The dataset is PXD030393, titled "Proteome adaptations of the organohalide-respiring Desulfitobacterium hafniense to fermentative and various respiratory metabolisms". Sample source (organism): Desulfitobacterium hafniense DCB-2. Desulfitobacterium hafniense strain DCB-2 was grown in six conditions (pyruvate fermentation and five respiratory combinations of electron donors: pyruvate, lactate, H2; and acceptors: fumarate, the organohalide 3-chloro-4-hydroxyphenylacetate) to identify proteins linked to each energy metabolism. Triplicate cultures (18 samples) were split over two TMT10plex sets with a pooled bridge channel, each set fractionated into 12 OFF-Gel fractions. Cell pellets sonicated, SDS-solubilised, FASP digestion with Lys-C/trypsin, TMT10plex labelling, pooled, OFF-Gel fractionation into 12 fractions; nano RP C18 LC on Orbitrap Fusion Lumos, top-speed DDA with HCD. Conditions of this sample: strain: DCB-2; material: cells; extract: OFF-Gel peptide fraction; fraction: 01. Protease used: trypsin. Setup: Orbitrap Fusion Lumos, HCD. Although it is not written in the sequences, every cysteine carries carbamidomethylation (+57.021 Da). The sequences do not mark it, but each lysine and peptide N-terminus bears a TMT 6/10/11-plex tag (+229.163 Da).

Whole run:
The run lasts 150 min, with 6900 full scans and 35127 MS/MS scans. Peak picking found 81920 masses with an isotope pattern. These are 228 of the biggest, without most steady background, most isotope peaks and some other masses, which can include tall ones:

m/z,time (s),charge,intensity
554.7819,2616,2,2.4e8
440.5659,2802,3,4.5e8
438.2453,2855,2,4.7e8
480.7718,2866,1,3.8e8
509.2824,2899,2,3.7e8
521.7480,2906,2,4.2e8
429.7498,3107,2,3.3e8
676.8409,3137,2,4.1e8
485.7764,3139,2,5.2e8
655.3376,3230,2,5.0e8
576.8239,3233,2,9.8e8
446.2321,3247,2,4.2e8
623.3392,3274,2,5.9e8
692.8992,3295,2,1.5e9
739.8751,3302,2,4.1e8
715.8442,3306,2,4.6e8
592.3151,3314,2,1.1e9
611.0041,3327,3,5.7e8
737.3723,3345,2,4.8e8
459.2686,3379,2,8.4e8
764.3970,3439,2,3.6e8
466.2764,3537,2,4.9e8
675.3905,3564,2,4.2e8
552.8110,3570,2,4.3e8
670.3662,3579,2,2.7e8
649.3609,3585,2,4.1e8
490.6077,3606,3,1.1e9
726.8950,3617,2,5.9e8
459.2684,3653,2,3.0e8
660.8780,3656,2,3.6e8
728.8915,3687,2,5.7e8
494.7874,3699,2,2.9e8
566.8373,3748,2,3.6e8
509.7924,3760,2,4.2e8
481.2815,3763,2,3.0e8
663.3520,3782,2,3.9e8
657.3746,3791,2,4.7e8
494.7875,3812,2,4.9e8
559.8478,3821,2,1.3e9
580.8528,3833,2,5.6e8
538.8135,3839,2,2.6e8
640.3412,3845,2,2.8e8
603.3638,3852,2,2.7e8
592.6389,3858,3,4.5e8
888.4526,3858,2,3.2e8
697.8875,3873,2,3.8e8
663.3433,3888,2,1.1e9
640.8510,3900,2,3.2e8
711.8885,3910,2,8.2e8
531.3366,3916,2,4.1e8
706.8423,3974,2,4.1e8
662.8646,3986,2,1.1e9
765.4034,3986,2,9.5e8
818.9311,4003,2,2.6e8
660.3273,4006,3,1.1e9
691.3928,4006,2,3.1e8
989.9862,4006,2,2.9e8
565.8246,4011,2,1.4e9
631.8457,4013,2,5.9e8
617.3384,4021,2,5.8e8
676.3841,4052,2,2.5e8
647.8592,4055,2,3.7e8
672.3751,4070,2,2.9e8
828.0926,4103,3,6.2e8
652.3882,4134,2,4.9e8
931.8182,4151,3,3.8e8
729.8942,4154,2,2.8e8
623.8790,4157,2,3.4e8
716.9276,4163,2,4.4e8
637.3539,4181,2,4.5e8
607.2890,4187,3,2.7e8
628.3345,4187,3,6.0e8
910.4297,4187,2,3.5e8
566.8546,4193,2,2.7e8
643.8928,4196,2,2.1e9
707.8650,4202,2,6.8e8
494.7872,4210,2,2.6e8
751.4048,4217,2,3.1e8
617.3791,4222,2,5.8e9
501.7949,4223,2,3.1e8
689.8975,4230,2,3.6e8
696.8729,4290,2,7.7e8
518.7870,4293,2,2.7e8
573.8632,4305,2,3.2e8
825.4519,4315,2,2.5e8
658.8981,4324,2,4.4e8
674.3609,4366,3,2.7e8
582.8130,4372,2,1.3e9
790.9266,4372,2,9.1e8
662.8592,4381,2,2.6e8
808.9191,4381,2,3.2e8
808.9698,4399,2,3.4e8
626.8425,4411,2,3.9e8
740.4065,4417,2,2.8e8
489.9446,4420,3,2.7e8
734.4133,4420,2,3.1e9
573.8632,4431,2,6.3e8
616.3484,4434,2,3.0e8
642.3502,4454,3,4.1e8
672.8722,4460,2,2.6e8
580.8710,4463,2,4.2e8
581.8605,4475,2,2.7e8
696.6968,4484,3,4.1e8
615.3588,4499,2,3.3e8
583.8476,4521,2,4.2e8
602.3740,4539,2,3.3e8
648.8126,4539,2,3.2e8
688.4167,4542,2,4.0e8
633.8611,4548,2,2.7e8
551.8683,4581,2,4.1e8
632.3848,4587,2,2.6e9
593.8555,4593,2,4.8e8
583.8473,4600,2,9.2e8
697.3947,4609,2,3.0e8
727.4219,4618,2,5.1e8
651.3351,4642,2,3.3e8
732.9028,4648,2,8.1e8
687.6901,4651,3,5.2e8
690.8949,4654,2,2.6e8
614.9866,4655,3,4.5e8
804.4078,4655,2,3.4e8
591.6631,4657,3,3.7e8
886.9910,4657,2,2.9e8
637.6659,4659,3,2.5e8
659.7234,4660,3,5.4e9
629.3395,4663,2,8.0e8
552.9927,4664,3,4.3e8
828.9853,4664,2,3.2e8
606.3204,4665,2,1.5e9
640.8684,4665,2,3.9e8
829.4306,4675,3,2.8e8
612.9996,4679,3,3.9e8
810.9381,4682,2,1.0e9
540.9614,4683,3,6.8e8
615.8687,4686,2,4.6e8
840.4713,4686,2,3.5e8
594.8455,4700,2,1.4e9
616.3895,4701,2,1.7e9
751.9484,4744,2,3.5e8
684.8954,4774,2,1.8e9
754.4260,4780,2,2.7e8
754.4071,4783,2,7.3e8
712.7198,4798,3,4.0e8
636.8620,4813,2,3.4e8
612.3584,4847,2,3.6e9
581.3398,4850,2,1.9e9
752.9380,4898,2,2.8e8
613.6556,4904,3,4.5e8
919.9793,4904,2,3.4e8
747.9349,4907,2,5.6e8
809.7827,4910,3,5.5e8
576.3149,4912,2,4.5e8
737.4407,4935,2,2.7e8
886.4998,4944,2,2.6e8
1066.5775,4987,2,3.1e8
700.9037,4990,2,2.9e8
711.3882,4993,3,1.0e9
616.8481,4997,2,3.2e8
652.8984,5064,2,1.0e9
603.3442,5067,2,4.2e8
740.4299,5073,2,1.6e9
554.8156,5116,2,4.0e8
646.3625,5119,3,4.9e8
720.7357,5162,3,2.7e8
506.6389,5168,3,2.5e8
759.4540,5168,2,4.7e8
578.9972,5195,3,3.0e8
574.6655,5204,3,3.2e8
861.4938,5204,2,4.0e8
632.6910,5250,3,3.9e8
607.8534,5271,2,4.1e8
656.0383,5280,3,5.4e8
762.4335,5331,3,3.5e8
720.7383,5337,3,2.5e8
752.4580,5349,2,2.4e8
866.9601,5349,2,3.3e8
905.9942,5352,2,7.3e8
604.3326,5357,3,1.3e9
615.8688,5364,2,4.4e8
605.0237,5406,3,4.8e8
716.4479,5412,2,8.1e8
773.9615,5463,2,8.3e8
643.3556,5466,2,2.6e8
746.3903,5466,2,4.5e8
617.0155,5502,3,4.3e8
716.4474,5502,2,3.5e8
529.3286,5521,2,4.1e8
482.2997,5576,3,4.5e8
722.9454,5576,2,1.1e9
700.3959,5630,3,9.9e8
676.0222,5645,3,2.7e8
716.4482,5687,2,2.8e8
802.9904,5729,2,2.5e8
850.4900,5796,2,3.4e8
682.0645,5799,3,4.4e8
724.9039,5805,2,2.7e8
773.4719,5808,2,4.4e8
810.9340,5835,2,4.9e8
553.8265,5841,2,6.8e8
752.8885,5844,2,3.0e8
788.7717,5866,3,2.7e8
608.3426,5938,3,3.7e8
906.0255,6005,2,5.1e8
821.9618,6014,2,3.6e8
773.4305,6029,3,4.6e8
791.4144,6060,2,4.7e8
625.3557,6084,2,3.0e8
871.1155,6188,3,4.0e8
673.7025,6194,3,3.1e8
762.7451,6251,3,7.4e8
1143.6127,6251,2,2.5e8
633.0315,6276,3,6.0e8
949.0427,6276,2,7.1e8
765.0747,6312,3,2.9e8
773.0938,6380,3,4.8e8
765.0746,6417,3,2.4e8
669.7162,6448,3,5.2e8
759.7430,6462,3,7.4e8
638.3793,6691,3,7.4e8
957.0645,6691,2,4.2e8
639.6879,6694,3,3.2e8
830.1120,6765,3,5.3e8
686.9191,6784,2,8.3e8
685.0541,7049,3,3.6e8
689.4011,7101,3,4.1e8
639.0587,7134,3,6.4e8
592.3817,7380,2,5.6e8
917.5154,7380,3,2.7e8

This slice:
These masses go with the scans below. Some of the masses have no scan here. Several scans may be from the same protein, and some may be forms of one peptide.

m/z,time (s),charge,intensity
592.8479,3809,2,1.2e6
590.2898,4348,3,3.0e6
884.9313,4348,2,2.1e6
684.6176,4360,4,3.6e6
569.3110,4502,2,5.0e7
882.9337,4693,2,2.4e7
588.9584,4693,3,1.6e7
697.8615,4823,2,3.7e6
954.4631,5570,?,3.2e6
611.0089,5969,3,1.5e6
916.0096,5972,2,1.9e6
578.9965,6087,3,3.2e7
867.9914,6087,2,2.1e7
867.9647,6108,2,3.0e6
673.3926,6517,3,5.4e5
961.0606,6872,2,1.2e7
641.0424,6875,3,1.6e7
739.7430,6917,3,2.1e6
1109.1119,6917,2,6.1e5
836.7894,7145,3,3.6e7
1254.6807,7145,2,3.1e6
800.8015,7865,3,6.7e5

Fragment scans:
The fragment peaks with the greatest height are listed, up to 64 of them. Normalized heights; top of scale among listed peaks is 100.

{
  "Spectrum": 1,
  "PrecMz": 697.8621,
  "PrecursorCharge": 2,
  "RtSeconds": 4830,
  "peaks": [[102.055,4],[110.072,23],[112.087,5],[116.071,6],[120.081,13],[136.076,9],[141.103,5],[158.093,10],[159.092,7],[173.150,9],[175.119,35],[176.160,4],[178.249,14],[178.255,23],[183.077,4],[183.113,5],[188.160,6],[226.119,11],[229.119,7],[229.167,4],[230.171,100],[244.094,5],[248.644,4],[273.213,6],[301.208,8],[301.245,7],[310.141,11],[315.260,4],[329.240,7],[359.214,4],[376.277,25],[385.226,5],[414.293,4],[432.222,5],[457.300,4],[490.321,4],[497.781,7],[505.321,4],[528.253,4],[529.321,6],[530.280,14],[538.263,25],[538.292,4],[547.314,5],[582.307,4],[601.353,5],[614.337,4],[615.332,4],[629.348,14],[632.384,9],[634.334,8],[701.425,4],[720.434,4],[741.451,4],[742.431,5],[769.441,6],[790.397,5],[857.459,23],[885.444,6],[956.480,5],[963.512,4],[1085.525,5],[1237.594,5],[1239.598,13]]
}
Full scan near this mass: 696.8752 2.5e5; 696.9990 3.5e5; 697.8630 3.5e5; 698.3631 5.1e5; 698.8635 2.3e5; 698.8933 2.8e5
Leading candidate: GENVLDFSER, probability 70%
Protein: UPF0758 protein Dhaf_4352 (Dhaf_4352, B8FVF5), if the peptide is right
Fragment annotation:
175.119,y1
538.263,y4
530.280,b3
629.348,b4
742.431,b5
857.459,b6
158.093,y1-NH3
601.353,a4
102.055,imm E
112.087,imm R-NH3
120.081,imm F
230.171,intact tag

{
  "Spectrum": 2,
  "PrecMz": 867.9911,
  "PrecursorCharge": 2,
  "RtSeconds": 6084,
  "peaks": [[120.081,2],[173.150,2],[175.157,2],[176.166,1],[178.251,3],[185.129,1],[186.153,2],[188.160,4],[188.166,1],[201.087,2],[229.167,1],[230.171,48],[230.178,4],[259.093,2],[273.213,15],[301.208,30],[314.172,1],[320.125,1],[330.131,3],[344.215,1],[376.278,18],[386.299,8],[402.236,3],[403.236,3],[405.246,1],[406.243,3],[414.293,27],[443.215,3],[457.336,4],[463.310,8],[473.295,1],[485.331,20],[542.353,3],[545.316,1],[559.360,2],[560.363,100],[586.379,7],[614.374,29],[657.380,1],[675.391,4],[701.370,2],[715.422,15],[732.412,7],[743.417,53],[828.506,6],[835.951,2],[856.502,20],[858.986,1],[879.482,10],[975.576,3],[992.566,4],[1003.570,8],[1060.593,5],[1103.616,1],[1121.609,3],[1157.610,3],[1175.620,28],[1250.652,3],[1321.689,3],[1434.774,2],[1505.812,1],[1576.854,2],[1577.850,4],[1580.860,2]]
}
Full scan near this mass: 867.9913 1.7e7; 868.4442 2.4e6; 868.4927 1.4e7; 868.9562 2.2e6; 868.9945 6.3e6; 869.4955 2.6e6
Leading candidate: ALAEEIFGDPSK, probability 99%
Protein: Extracellular solute-binding protein family 3 (Dhaf_1043, B8FZM9)
Fragment annotation:
376.278,y1
463.310,y2
560.363,y3
675.391,y4
732.412,y5
879.482,y6
992.566,y7
1121.609,y8
1250.652,y9
1321.689,y10
1434.774,y11
301.208,b1
414.293,b2
485.331,b3
614.374,b4
743.417,b5
856.502,b6
1003.570,b7
1060.593,b8
1175.620,b9
542.353,y3-H2O
657.380,y4-H2O
1157.610,b9-H2O
273.213,a1
386.299,a2
457.336,a3
586.379,a4
715.422,a5
828.506,a6
975.576,a7
858.986,prec-H2O++
185.129,int(LA)
201.087,int(AE)
259.093,int(EE)
314.172,int(LAE)
320.125,int(FGD)
330.131,int(AEE)
443.215,int(LAEE)
120.081,imm F
230.171,intact tag

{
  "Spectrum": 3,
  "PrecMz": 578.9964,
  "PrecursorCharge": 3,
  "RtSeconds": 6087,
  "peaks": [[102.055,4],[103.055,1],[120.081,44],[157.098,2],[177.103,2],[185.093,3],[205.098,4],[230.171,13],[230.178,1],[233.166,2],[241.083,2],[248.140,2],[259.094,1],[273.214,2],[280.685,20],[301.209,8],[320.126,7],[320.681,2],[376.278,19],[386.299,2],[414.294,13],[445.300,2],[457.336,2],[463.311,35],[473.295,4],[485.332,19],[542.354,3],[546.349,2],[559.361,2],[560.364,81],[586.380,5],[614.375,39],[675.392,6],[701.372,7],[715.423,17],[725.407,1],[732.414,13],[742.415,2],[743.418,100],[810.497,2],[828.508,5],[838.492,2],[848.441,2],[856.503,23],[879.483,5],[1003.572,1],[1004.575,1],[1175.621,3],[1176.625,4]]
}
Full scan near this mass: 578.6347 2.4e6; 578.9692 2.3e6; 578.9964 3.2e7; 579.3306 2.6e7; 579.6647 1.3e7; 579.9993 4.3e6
The same neutral mass as scan 2, in a different charge state and at about the same time. Shared peaks include that scan's b7, b9, y1, y2, y3, y4, y5 and y6.
Leading candidate: ALAEEIFGDPSK, probability 99%
Protein: Extracellular solute-binding protein family 3 (Dhaf_1043, B8FZM9)
Fragment annotation:
376.278,y1
463.311,y2
560.364,y3
280.685,y3++
675.392,y4
732.414,y5
879.483,y6
301.209,b1
414.294,b2
485.332,b3
614.375,b4
743.418,b5
856.503,b6
1003.572,b7
1175.621,b9
445.300,y2-H2O
542.354,y3-H2O
725.407,b5-H2O
838.492,b6-H2O
273.214,a1
386.299,a2
457.336,a3
586.380,a4
715.423,a5
828.508,a6
157.098,int(PS-CO)
177.103,int(FG-CO)
185.093,int(PS)
205.098,int(FG)
241.083,int(EE-H2O)
259.094,int(EE)
320.126,int(FGD)
102.055,imm E
120.081,imm F
230.171,intact tag
1004.575,b7 isotope
1176.625,b9 isotope

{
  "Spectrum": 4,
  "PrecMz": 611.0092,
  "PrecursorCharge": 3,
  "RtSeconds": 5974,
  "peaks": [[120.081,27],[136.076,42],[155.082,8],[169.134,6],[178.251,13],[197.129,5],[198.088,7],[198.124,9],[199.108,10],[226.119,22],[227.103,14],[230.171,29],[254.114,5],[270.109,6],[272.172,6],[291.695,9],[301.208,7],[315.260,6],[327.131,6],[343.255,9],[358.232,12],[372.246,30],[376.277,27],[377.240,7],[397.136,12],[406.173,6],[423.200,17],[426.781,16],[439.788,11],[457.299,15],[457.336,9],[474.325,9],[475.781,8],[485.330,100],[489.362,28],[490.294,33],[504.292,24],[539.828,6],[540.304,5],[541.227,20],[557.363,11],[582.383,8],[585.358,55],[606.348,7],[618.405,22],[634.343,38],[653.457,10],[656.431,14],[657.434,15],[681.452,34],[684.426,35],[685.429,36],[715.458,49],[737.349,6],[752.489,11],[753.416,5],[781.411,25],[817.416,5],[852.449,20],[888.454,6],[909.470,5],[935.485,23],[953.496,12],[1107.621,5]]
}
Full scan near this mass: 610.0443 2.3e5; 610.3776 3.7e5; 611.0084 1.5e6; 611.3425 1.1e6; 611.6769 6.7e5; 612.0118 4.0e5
Leading candidate: FQEFATYPEIK, probability 99%
Protein: Extracellular solute-binding protein family 3 (Dhaf_1043, B8FZM9)
Fragment annotation:
376.277,y1
489.362,y2
618.405,y3
715.458,y4
358.232,y4++
490.294,y6++
377.240,b1
634.343,b3
781.411,b4
852.449,b5
953.496,b6
935.485,b6-H2O
606.348,a3
753.416,a4
120.081,imm F
136.076,imm Y
230.171,intact tag

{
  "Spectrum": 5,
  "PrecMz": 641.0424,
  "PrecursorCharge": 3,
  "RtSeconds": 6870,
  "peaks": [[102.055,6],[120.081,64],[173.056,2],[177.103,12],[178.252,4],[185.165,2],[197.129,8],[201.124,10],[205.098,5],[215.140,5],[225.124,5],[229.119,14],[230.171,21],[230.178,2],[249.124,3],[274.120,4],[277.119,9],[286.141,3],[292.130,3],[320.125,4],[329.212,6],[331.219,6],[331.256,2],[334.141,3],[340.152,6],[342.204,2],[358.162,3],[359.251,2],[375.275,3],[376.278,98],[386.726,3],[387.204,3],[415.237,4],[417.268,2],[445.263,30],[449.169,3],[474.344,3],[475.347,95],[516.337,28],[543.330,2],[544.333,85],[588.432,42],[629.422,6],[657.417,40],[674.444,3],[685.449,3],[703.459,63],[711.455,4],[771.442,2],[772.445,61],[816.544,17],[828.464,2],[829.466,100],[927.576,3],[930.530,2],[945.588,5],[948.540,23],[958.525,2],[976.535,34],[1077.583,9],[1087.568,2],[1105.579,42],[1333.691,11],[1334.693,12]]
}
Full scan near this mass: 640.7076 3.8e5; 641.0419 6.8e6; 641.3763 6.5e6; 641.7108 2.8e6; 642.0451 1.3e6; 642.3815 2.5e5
Leading candidate: TNVIDGFEIDLVK, probability 99%
Protein: Extracellular solute-binding protein family 3 (Dhaf_1043, B8FZM9)
Fragment annotation:
376.278,y1
475.347,y2
588.432,y3
703.459,y4
816.544,y5
945.588,y6
331.219,b1
445.263,b2
544.333,b3
657.417,b4
772.445,b5
829.466,b6
976.535,b7
1105.579,b8
1333.691,b10
359.251,y1-NH3
685.449,y4-H2O
927.576,y6-H2O
958.525,b7-H2O
1087.568,b8-H2O
417.268,a2
516.337,a3
629.422,a4
948.540,a7
1077.583,a8
173.056,int(DG)
177.103,int(GF-CO)
201.124,int(ID-CO)
205.098,int(GF)
229.119,int(ID)
249.124,int(FE-CO)
277.119,int(FE)
286.141,int(IDG)
320.125,int(DGF)
334.141,int(GFE)
340.152,int(EID-H2O)
342.204,int(IDL)
358.162,int(EID)
449.169,int(DGFE)
102.055,imm E
120.081,imm F
230.171,intact tag
1334.693,b10 isotope

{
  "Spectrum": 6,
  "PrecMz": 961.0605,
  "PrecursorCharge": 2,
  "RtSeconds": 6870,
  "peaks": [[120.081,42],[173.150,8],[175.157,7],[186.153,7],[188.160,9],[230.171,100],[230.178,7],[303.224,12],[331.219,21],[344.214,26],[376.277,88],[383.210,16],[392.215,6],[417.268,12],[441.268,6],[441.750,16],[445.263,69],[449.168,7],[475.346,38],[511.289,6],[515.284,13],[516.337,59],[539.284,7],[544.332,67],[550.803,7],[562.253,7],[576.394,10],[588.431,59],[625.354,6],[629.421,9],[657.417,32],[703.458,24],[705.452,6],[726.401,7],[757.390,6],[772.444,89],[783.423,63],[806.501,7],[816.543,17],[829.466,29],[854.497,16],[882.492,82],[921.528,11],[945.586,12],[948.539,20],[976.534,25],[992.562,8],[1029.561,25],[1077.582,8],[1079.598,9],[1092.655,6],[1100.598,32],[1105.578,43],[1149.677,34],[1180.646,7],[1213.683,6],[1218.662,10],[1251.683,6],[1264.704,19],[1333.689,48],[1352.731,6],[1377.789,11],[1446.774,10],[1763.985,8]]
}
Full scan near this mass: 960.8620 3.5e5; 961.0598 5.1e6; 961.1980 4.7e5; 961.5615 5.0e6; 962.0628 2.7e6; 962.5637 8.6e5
The same neutral mass as scan 5, in a different charge state and at about the same time. The peaks in common include that scan's b8, b10, y1, y2, y3, y4, y5 and y6.
Leading candidate: TNVIDGFEIDLVK, probability 99%
Protein: Extracellular solute-binding protein family 3 (Dhaf_1043, B8FZM9)
Fragment annotation:
376.277,y1
475.346,y2
588.431,y3
703.458,y4
816.543,y5
945.586,y6
1092.655,y7
1149.677,y8
1264.704,y9
1377.789,y10
331.219,b1
445.263,b2
544.332,b3
657.417,b4
772.444,b5
829.466,b6
976.534,b7
1105.578,b8
1218.662,b9
1333.689,b10
1446.774,b11
303.224,a1
417.268,a2
516.337,a3
629.421,a4
948.539,a7
1077.582,a8
449.168,int(DGFE)
120.081,imm F
230.171,intact tag

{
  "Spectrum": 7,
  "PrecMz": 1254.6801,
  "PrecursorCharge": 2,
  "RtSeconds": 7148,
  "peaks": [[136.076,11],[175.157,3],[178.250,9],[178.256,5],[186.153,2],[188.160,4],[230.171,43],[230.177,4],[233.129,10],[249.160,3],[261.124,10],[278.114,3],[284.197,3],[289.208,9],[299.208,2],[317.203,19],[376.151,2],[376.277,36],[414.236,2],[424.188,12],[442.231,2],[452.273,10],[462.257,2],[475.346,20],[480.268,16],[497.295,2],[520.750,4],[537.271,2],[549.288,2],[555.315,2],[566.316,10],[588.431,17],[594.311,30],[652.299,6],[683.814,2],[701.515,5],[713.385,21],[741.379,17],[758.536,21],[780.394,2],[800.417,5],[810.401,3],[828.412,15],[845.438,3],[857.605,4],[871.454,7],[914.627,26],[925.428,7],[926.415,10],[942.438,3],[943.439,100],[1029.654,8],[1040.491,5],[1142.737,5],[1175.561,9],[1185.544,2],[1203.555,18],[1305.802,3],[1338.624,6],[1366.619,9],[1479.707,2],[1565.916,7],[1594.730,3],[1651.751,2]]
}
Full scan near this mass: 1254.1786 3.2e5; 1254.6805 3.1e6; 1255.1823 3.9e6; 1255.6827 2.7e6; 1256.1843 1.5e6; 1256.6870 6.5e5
Leading candidate: SYNFSDPYYIDGVGLLVK, probability 99%
Protein: Extracellular solute-binding protein family 3 (Dhaf_1043, B8FZM9)
Fragment annotation:
376.277,y1
475.346,y2
588.431,y3
701.515,y4
758.536,y5
857.605,y6
914.627,y7
1029.654,y8
1142.737,y9
1305.802,y10
1565.916,y12
317.203,b1
480.268,b2
594.311,b3
741.379,b4
828.412,b5
943.439,b6
1040.491,b7
1203.555,b8
1366.619,b9
1479.707,b10
1594.730,b11
1651.751,b12
462.257,b2-H2O
810.401,b5-H2O
925.428,b6-H2O
926.415,b6-NH3
1185.544,b8-H2O
289.208,a1
452.273,a2
566.316,a3
713.385,a4
800.417,a5
1175.561,a8
1338.624,a9
233.129,int(PY-CO)
261.124,int(PY)
278.114,int(YN)
284.197,int(GLL)
376.151,int(DPY)
424.188,int(PYY)
537.271,int(PYYI)
652.299,int(PYYID)
136.076,imm Y
230.171,intact tag

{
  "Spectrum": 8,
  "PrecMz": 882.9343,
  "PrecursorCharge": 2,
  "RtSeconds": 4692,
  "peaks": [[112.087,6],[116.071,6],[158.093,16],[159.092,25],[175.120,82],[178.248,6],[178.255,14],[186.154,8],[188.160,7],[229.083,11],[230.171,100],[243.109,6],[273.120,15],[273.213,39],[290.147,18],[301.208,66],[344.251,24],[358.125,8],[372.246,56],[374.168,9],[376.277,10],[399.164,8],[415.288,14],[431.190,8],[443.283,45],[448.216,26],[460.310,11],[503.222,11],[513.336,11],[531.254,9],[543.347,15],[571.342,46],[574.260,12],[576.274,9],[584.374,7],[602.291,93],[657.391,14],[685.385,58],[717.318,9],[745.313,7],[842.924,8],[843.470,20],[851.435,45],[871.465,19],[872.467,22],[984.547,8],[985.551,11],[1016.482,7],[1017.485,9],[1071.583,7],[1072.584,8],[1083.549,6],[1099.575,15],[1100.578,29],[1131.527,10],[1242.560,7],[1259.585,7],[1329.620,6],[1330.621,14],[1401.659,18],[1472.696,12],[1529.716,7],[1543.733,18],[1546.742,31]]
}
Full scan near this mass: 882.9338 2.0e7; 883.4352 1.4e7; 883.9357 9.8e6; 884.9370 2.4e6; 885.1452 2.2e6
Leading candidate: AAAQNWLDAM(ox)GTDR, probability 99%
Protein: Molecular chaperone Hsp90 (Dhaf_2350, B8FTE7)
Fragment annotation:
175.120,y1
290.147,y2
448.216,y4
301.208,b1
372.246,b2
443.283,b3
571.342,b4
685.385,b5
871.465,b6
984.547,b7
1099.575,b8
158.093,y1-NH3
273.120,y2-NH3
374.168,y3-NH3
431.190,y4-NH3
531.254,y5-CH4SO
602.291,y6-CH4SO
717.318,y7-CH4SO
1016.482,y9-CH4SO
1329.620,y12-CH4SO
273.213,a1
344.251,a2
415.288,a3
543.347,a4
657.391,a5
843.470,a6
1071.583,a8
243.109,int(QN)
112.087,imm R-NH3
159.092,imm W
230.171,intact tag
1072.584,a8 isotope

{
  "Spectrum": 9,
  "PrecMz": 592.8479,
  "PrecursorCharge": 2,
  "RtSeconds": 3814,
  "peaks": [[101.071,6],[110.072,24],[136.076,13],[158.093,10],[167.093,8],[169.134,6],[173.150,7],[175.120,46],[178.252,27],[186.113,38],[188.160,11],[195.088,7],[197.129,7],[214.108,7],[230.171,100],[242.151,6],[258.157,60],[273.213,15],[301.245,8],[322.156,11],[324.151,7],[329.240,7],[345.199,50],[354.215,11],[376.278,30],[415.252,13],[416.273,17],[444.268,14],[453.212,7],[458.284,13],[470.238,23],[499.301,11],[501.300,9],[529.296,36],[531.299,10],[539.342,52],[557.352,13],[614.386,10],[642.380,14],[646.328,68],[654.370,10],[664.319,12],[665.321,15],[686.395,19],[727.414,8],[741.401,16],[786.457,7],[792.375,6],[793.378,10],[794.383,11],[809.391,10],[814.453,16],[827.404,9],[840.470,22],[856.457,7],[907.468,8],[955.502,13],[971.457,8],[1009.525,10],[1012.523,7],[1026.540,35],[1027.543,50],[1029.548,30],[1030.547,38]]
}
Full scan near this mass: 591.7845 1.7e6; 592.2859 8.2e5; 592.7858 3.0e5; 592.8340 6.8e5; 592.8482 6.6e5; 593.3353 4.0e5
Leading candidate: VEVEQPVR, probability 99%
Protein: Beta-lactamase domain protein (Dhaf_4916, B8G0H4)
Fragment annotation:
175.120,y1
499.301,y4
727.414,y6
856.457,y7
329.240,b1
458.284,b2
557.352,b3
686.395,b4
814.453,b5
158.093,y1-NH3
354.215,y3-NH3
539.342,b3-H2O
301.245,a1
786.457,a5
101.071,imm Q
230.171,intact tag

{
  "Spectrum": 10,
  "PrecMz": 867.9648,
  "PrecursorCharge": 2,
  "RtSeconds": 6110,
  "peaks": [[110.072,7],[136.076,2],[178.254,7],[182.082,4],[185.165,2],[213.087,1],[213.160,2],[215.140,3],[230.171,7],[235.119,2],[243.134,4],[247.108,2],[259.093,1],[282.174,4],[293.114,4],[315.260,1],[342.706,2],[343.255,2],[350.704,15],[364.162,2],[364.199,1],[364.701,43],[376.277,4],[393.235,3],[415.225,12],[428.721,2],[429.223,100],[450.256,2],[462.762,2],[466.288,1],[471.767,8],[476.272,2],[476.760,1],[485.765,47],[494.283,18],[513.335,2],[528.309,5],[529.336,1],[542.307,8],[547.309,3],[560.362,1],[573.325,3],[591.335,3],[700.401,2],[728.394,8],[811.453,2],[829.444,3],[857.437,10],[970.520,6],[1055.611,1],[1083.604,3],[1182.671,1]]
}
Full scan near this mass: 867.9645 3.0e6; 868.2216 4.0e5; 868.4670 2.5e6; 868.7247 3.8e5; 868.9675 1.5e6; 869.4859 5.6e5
Leading candidate: YTPHELIVLEEY, probability 99%
Protein: Beta-lactamase domain protein (Dhaf_4916, B8G0H4)
Fragment annotation:
182.082,y1
393.235,b1
494.283,b2
591.335,b3
728.394,b4
857.437,b5
970.520,b6
485.765,b6++
1083.604,b7
542.307,b7++
1182.671,b8
293.114,y2-H2O
476.272,b2-H2O
573.325,b3-H2O
476.760,b6-H2O++
466.288,a2
700.401,a4
829.444,a5
1055.611,a7
364.162,int(PHE)
110.072,imm H
136.076,imm Y
230.171,intact tag

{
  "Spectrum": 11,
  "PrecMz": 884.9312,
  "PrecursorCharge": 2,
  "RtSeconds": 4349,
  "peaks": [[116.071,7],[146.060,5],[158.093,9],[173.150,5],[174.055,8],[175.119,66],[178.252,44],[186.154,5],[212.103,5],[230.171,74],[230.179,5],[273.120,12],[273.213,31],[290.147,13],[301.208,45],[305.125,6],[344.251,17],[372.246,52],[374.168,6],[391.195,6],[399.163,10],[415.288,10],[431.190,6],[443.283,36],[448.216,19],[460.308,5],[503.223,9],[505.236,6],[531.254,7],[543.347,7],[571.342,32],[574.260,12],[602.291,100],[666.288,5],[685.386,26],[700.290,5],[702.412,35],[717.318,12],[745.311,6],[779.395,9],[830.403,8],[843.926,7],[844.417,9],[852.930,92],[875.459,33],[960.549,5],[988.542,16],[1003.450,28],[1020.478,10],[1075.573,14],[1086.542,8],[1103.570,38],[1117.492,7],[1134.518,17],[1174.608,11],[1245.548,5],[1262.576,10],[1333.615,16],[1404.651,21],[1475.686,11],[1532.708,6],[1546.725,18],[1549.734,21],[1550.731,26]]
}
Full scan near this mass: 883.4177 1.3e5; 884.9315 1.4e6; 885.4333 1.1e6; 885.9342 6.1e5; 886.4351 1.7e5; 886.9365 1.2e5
Against scan 8, this peptide measures about 3.99 Da heavier. Shared peaks include scan 8's b1, b2, b3, b4, b5, y1, y2 and y4. Shifted by that mass: scan 8's b6 to 875.459, b7 to 988.542, b8 to 1103.570.
Leading candidate: AAAQNW(kyn)LDAM(ox)GTDR, probability 90%
Protein: Molecular chaperone Hsp90 (Dhaf_2350, B8FTE7)
Fragment annotation:
175.119,y1
290.147,y2
391.195,y3
448.216,y4
666.288,y6
301.208,b1
372.246,b2
443.283,b3
571.342,b4
685.386,b5
875.459,b6
988.542,b7
1103.570,b8
1174.608,b9
158.093,y1-NH3
273.120,y2-NH3
374.168,y3-NH3
431.190,y4-NH3
531.254,y5-CH4SO
602.291,y6-CH4SO
717.318,y7-CH4SO
830.403,y8-CH4SO
1020.478,y9-CH4SO
1134.518,y10-CH4SO
1262.576,y11-CH4SO
1333.615,y12-CH4SO
1404.651,y13-CH4SO
1086.542,b8-NH3
273.213,a1
344.251,a2
415.288,a3
543.347,a4
960.549,a7
1075.573,a8
852.930,prec-CH4SO++
305.125,int(NW(kyn))
230.171,intact tag

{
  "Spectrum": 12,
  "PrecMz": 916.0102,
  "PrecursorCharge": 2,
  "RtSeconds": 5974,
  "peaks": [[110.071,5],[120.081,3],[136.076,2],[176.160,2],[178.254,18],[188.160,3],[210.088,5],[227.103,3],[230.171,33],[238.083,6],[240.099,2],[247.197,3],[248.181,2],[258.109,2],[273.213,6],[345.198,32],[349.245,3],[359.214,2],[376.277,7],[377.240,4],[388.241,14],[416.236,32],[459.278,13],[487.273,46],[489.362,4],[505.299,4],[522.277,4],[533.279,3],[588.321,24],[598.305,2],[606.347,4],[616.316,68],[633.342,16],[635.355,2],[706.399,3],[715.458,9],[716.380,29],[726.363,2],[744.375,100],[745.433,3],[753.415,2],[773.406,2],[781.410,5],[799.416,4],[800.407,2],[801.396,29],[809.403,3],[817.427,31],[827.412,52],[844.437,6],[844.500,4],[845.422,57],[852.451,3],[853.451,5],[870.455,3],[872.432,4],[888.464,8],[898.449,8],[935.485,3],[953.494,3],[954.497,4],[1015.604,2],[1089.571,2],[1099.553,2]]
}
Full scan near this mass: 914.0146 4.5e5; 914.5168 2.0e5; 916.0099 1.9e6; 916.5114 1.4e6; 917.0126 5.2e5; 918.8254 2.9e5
Same neutral mass as scan 4, in a different charge state and at about the same time. Recurring here: scan 4's b1, b4, b5, b6, y1, y2 and y4.
Leading candidate: FQEFATYPEIK, probability 90%
Protein: Extracellular solute-binding protein family 3 (Dhaf_1043, B8FZM9)
Fragment annotation:
376.277,y1
489.362,y2
715.458,y4
377.240,b1
505.299,b2
781.410,b4
852.451,b5
953.494,b6
935.485,b6-H2O
349.245,a1
606.347,a3
753.415,a4
120.081,imm F
136.076,imm Y
230.171,intact tag
954.497,b6 isotope

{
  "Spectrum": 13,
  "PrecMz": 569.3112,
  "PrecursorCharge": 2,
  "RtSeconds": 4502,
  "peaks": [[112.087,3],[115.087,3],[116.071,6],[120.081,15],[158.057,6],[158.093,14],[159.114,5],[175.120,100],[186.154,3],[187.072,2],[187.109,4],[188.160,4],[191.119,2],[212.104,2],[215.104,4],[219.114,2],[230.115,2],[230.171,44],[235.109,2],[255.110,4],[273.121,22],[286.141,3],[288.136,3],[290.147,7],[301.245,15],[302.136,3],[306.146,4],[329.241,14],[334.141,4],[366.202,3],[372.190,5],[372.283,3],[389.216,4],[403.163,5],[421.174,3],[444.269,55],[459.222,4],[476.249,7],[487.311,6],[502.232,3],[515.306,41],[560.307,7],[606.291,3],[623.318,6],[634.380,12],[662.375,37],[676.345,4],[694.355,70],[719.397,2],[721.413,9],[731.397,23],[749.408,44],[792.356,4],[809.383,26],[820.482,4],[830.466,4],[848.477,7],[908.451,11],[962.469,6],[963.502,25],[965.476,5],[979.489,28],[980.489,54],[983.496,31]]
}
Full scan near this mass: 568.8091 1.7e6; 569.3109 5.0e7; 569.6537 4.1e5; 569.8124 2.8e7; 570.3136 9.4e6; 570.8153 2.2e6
Leading candidate: VDAFSVDR, probability 99%
Protein: Extracellular solute-binding protein family 3 (Dhaf_1043, B8FZM9)
Fragment annotation:
175.120,y1
290.147,y2
389.216,y3
476.249,y4
623.318,y5
694.355,y6
809.383,y7
329.241,b1
444.269,b2
515.306,b3
662.375,b4
749.408,b5
848.477,b6
963.502,b7
158.093,y1-NH3
273.121,y2-NH3
372.190,y3-NH3
459.222,y4-NH3
230.115,y4-NH3++
606.291,y5-NH3
676.345,y6-H2O
792.356,y7-NH3
731.397,b5-H2O
830.466,b6-H2O
301.245,a1
487.311,a3
634.380,a4
721.413,a5
820.482,a6
560.307,prec-H2O++
159.114,int(SV-CO)
187.072,int(DA)
187.109,int(SV)
191.119,int(AF-CO)
215.104,int(VD)
219.114,int(AF)
235.109,int(FS)
288.136,int(AFS-H2O)
302.136,int(SVD)
306.146,int(AFS)
334.141,int(DAF)
421.174,int(DAFS)
112.087,imm R-NH3
120.081,imm F
230.171,intact tag

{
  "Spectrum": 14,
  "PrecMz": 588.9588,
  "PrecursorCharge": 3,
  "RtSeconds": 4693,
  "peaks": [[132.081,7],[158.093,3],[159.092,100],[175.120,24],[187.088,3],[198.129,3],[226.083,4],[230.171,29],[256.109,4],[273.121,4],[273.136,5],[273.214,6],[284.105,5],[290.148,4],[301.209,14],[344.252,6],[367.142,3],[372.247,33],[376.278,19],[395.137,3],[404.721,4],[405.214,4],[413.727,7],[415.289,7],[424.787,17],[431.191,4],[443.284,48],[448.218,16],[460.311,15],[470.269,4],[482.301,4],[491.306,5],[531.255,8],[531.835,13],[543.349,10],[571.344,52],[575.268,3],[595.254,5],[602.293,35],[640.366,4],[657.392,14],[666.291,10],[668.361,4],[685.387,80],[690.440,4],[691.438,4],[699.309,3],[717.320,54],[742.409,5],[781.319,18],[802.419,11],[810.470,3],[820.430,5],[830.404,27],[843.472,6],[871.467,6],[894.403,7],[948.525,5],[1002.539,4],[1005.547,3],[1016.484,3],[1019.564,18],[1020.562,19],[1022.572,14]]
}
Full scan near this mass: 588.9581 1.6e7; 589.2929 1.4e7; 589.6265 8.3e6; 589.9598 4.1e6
The same neutral mass as scan 8, at another charge and at about the same time. The peaks in common include scan 8's b2, b3, b4, b5, b6, y1, y2 and y4.
Leading candidate: AAAQNWLDAM(ox)GTDR, probability 99%
Protein: Molecular chaperone Hsp90 (Dhaf_2350, B8FTE7)
Fragment annotation:
175.120,y1
290.148,y2
448.218,y4
595.254,y5
666.291,y6
781.319,y7
894.403,y8
301.209,b1
372.247,b2
443.284,b3
571.344,b4
685.387,b5
871.467,b6
158.093,y1-NH3
273.121,y2-NH3
431.191,y4-NH3
531.255,y5-CH4SO
602.293,y6-CH4SO
717.320,y7-CH4SO
830.404,y8-CH4SO
1016.484,y9-CH4SO
668.361,b5-NH3
273.214,a1
344.252,a2
415.289,a3
543.349,a4
657.392,a5
843.472,a6
159.092,imm W
230.171,intact tag

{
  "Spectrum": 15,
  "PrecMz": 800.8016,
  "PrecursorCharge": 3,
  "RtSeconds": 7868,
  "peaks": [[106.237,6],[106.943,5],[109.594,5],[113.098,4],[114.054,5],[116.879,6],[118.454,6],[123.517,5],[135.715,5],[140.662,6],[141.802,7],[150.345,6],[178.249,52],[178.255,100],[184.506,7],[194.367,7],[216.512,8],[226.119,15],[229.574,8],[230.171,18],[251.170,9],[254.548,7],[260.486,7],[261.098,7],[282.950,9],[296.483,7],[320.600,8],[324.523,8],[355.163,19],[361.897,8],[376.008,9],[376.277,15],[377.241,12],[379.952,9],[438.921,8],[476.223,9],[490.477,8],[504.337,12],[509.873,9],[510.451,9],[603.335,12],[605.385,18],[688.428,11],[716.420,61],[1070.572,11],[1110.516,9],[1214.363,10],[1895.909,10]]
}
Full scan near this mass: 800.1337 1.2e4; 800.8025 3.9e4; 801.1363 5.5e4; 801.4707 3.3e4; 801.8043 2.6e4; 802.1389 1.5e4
Leading candidate: FPEIPQELIDLVTATQK, probability 90%
Protein: TRAP dicarboxylate transporter, DctP subunit (Dhaf_0368, B8G1R2)
Fragment annotation:
376.277,y1
504.337,y2
605.385,y3
377.241,b1
603.335,b3
716.420,b4
1070.572,b7
688.428,a4
355.163,int(PQE)
230.171,intact tag

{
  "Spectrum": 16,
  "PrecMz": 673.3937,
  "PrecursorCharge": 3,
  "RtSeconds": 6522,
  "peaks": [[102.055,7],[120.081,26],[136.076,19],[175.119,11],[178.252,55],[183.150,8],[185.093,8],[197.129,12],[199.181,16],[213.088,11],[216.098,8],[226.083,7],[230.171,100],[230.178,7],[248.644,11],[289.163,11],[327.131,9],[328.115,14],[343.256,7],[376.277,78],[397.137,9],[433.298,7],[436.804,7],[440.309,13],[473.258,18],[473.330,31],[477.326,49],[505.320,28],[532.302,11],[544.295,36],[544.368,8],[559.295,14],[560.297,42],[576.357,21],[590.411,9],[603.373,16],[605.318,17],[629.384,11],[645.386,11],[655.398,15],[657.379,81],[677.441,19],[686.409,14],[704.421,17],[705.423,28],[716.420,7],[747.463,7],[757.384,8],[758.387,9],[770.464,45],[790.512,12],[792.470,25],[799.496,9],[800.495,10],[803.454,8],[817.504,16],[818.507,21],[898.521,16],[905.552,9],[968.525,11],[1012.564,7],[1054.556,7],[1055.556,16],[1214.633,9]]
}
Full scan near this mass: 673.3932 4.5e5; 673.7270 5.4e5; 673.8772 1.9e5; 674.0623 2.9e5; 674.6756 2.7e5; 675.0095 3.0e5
Leading candidate: NEALIQNTLDSLTK, probability 99%
Protein: ABC transporter related (Dhaf_0340, B8G1N4)
Fragment annotation:
376.277,y1
477.326,y2
590.411,y3
677.441,y4
792.470,y5
905.552,y6
473.258,b2
544.295,b3
657.379,b4
770.464,b5
898.521,b6
1012.564,b7
629.384,a4
102.055,imm E
230.171,intact tag

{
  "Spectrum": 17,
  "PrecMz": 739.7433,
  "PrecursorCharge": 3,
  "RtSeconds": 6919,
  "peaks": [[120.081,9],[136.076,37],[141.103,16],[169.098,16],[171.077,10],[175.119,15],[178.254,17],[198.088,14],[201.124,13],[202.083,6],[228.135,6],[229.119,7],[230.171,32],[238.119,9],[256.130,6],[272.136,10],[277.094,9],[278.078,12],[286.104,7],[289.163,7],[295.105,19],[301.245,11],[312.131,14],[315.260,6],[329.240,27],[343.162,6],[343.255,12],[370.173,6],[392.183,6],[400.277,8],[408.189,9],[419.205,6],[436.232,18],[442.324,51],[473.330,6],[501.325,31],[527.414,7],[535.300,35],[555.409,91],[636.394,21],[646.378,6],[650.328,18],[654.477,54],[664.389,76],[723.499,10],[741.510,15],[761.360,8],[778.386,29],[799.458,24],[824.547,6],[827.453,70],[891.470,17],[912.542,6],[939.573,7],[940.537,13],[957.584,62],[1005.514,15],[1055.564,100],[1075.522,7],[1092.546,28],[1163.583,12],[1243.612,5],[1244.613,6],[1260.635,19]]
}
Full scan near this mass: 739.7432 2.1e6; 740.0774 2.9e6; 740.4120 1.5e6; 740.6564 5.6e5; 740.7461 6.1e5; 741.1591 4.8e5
Leading candidate: VLLVSTDPASNLQDVFNR, probability 99%
Protein: Arsenite-activated ATPase ArsA (Dhaf_1189, B8G132)
Fragment annotation:
175.119,y1
289.163,y2
436.232,y3
535.300,y4
650.328,y5
778.386,y6
891.470,y7
1005.514,y8
1092.546,y9
1163.583,y10
1260.635,y11
329.240,b1
442.324,b2
555.409,b3
654.477,b4
741.510,b5
957.584,b7
272.136,y2-NH3
419.205,y3-NH3
761.360,y6-NH3
1075.522,y9-NH3
1243.612,y11-NH3
723.499,b5-H2O
824.547,b6-H2O
939.573,b7-H2O
301.245,a1
527.414,a3
141.103,int(PA-CO)
169.098,int(PA)
202.083,int(SN)
228.135,int(NL)
238.119,int(PAS-H2O)
256.130,int(PAS)
343.162,int(QDV)
370.173,int(PASN)
120.081,imm F
230.171,intact tag
1244.613,y11-NH3 isotope

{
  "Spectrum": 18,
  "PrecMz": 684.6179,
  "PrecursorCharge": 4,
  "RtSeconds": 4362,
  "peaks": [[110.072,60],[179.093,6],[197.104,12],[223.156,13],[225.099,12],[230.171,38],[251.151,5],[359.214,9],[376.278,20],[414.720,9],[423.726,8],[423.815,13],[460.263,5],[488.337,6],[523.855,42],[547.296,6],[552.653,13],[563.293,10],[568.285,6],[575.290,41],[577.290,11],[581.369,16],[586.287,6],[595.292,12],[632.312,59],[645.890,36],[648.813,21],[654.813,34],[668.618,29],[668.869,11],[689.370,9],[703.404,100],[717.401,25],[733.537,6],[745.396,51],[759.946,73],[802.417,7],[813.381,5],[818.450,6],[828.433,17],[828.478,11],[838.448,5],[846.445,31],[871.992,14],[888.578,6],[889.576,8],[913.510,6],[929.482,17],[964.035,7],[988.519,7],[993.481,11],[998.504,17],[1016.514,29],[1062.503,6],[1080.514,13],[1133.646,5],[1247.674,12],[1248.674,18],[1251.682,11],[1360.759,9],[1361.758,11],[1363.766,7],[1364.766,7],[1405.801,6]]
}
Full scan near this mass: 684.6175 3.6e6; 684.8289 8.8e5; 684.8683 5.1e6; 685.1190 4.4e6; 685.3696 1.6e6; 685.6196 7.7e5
Leading candidate: ETDGITM(ox)SHIDEDAELKK, probability 99%
Protein: Arsenite-activated ATPase ArsA (Dhaf_1189, B8G132)
Fragment annotation:
376.278,y1
733.537,y2
423.815,y3++
488.337,y4++
523.855,y5++
581.369,y6++
645.890,y7++
1405.801,y8
703.404,y8++
759.946,y9++
828.478,y10++
552.653,y10+++
871.992,y11++
359.214,b1
460.263,b2
575.290,b3
632.312,b4
745.396,b5
846.445,b6
993.481,b7
1080.514,b8
828.433,b6-H2O
929.482,b7-CH4SO
1016.514,b8-CH4SO
1062.503,b8-H2O
547.296,a3
717.401,a5
818.450,a6
668.618,prec-CH4SO++++
197.104,int(SH-CO)
223.156,int(HI-CO)
225.099,int(SH)
251.151,int(HI)
110.072,imm H
230.171,intact tag
668.869,prec-CH4SO++++ isotope

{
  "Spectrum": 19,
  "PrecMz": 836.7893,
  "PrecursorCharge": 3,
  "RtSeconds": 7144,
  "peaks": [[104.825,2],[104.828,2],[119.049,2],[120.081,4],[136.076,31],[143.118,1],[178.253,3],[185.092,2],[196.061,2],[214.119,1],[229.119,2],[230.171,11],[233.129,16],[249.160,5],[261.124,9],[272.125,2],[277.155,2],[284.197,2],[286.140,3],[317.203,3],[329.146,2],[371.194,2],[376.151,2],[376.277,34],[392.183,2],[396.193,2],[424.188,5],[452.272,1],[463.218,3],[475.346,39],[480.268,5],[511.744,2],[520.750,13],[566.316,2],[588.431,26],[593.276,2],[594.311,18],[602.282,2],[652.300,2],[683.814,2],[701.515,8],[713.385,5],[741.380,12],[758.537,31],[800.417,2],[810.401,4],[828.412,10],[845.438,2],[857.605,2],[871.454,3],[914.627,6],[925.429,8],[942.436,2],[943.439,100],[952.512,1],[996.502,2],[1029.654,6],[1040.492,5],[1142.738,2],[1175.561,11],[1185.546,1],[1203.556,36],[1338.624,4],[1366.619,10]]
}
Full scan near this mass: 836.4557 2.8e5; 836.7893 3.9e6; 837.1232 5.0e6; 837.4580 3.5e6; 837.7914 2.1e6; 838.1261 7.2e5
Same neutral mass as scan 7, in a different charge state and at about the same time. Shared peaks include scan 7's y2, y3, y4, y5, y6, y7, y8 and y9.
Leading candidate: SYNFSDPYYIDGVGLLVK, probability 99%
Protein: Extracellular solute-binding protein family 3 (Dhaf_1043, B8FZM9)
Fragment annotation:
376.277,y1
475.346,y2
588.431,y3
701.515,y4
758.537,y5
857.605,y6
914.627,y7
1029.654,y8
1142.738,y9
317.203,b1
480.268,b2
594.311,b3
741.380,b4
828.412,b5
943.439,b6
1040.492,b7
1203.556,b8
1366.619,b9
810.401,b5-H2O
925.429,b6-H2O
1185.546,b8-H2O
452.272,a2
566.316,a3
713.385,a4
800.417,a5
1175.561,a8
1338.624,a9
214.119,int(GVG)
229.119,int(ID)
233.129,int(PY-CO)
249.160,int(YI-CO)
261.124,int(PY)
272.125,int(DGV)
277.155,int(YI)
284.197,int(GLL)
286.140,int(IDG)
329.146,int(DGVG)
376.151,int(DPY)
392.183,int(YID)
424.188,int(PYY)
652.300,int(PYYID)
120.081,imm F
136.076,imm Y
230.171,intact tag

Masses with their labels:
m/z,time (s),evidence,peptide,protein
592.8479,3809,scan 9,VEVEQPVR,Beta-lactamase domain protein (B8G0H4)
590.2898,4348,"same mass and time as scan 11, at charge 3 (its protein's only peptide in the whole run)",AAAQNW(kyn)LDAM(ox)GTDR,Molecular chaperone Hsp90 (B8FTE7) (rests on one peptide)
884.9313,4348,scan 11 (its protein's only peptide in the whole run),AAAQNW(kyn)LDAM(ox)GTDR,Molecular chaperone Hsp90 (B8FTE7) (rests on one peptide)
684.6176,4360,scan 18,ETDGITM(ox)SHIDEDAELKK,Arsenite-activated ATPase ArsA (B8G132)
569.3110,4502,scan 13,VDAFSVDR,Extracellular solute-binding protein family 3 (B8FZM9)
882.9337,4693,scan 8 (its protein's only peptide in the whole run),AAAQNWLDAM(ox)GTDR,Molecular chaperone Hsp90 (B8FTE7) (rests on one peptide)
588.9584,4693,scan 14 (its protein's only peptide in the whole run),AAAQNWLDAM(ox)GTDR,Molecular chaperone Hsp90 (B8FTE7) (rests on one peptide)
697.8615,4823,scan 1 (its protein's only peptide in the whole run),GENVLDFSER (uncertain),"Dhaf_4352, if the peptide is right (rests on one peptide)"
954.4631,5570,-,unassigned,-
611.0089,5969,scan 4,FQEFATYPEIK,Extracellular solute-binding protein family 3 (B8FZM9)
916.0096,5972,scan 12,FQEFATYPEIK,Extracellular solute-binding protein family 3 (B8FZM9)
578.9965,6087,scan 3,ALAEEIFGDPSK,Extracellular solute-binding protein family 3 (B8FZM9)
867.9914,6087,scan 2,ALAEEIFGDPSK,Extracellular solute-binding protein family 3 (B8FZM9)
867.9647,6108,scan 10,YTPHELIVLEEY,Beta-lactamase domain protein (B8G0H4)
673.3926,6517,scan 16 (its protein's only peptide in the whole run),NEALIQNTLDSLTK,ABC transporter related (B8G1N4) (rests on one peptide)
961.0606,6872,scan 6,TNVIDGFEIDLVK,Extracellular solute-binding protein family 3 (B8FZM9)
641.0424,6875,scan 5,TNVIDGFEIDLVK,Extracellular solute-binding protein family 3 (B8FZM9)
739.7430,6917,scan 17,VLLVSTDPASNLQDVFNR,Arsenite-activated ATPase ArsA (B8G132)
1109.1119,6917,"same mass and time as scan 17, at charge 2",VLLVSTDPASNLQDVFNR,Arsenite-activated ATPase ArsA (B8G132)
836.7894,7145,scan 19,SYNFSDPYYIDGVGLLVK,Extracellular solute-binding protein family 3 (B8FZM9)
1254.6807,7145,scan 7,SYNFSDPYYIDGVGLLVK,Extracellular solute-binding protein family 3 (B8FZM9)
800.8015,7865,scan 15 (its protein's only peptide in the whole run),FPEIPQELIDLVTATQK,"TRAP dicarboxylate transporter, DctP subunit (B8G1R2) (rests on one peptide)"

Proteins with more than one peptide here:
- Scans 2, 3, 4, 5, 6, 7, 12, 13 and 19: 5 peptides of Extracellular solute-binding protein family 3 (Dhaf_1043, B8FZM9). These scans cover residues 75-99, 135-152, 193-203 and 211-218 of its 278 residues.
- Scans 9 and 10: 2 peptides of Beta-lactamase domain protein (Dhaf_4916, B8G0H4). These scans cover residues 129-136 and 259-270 of its 270 residues.
- Scans 17 and 18: 2 peptides of Arsenite-activated ATPase ArsA (Dhaf_1189, B8G132). These scans cover residues 43-60 and 373-390 of its 578 residues.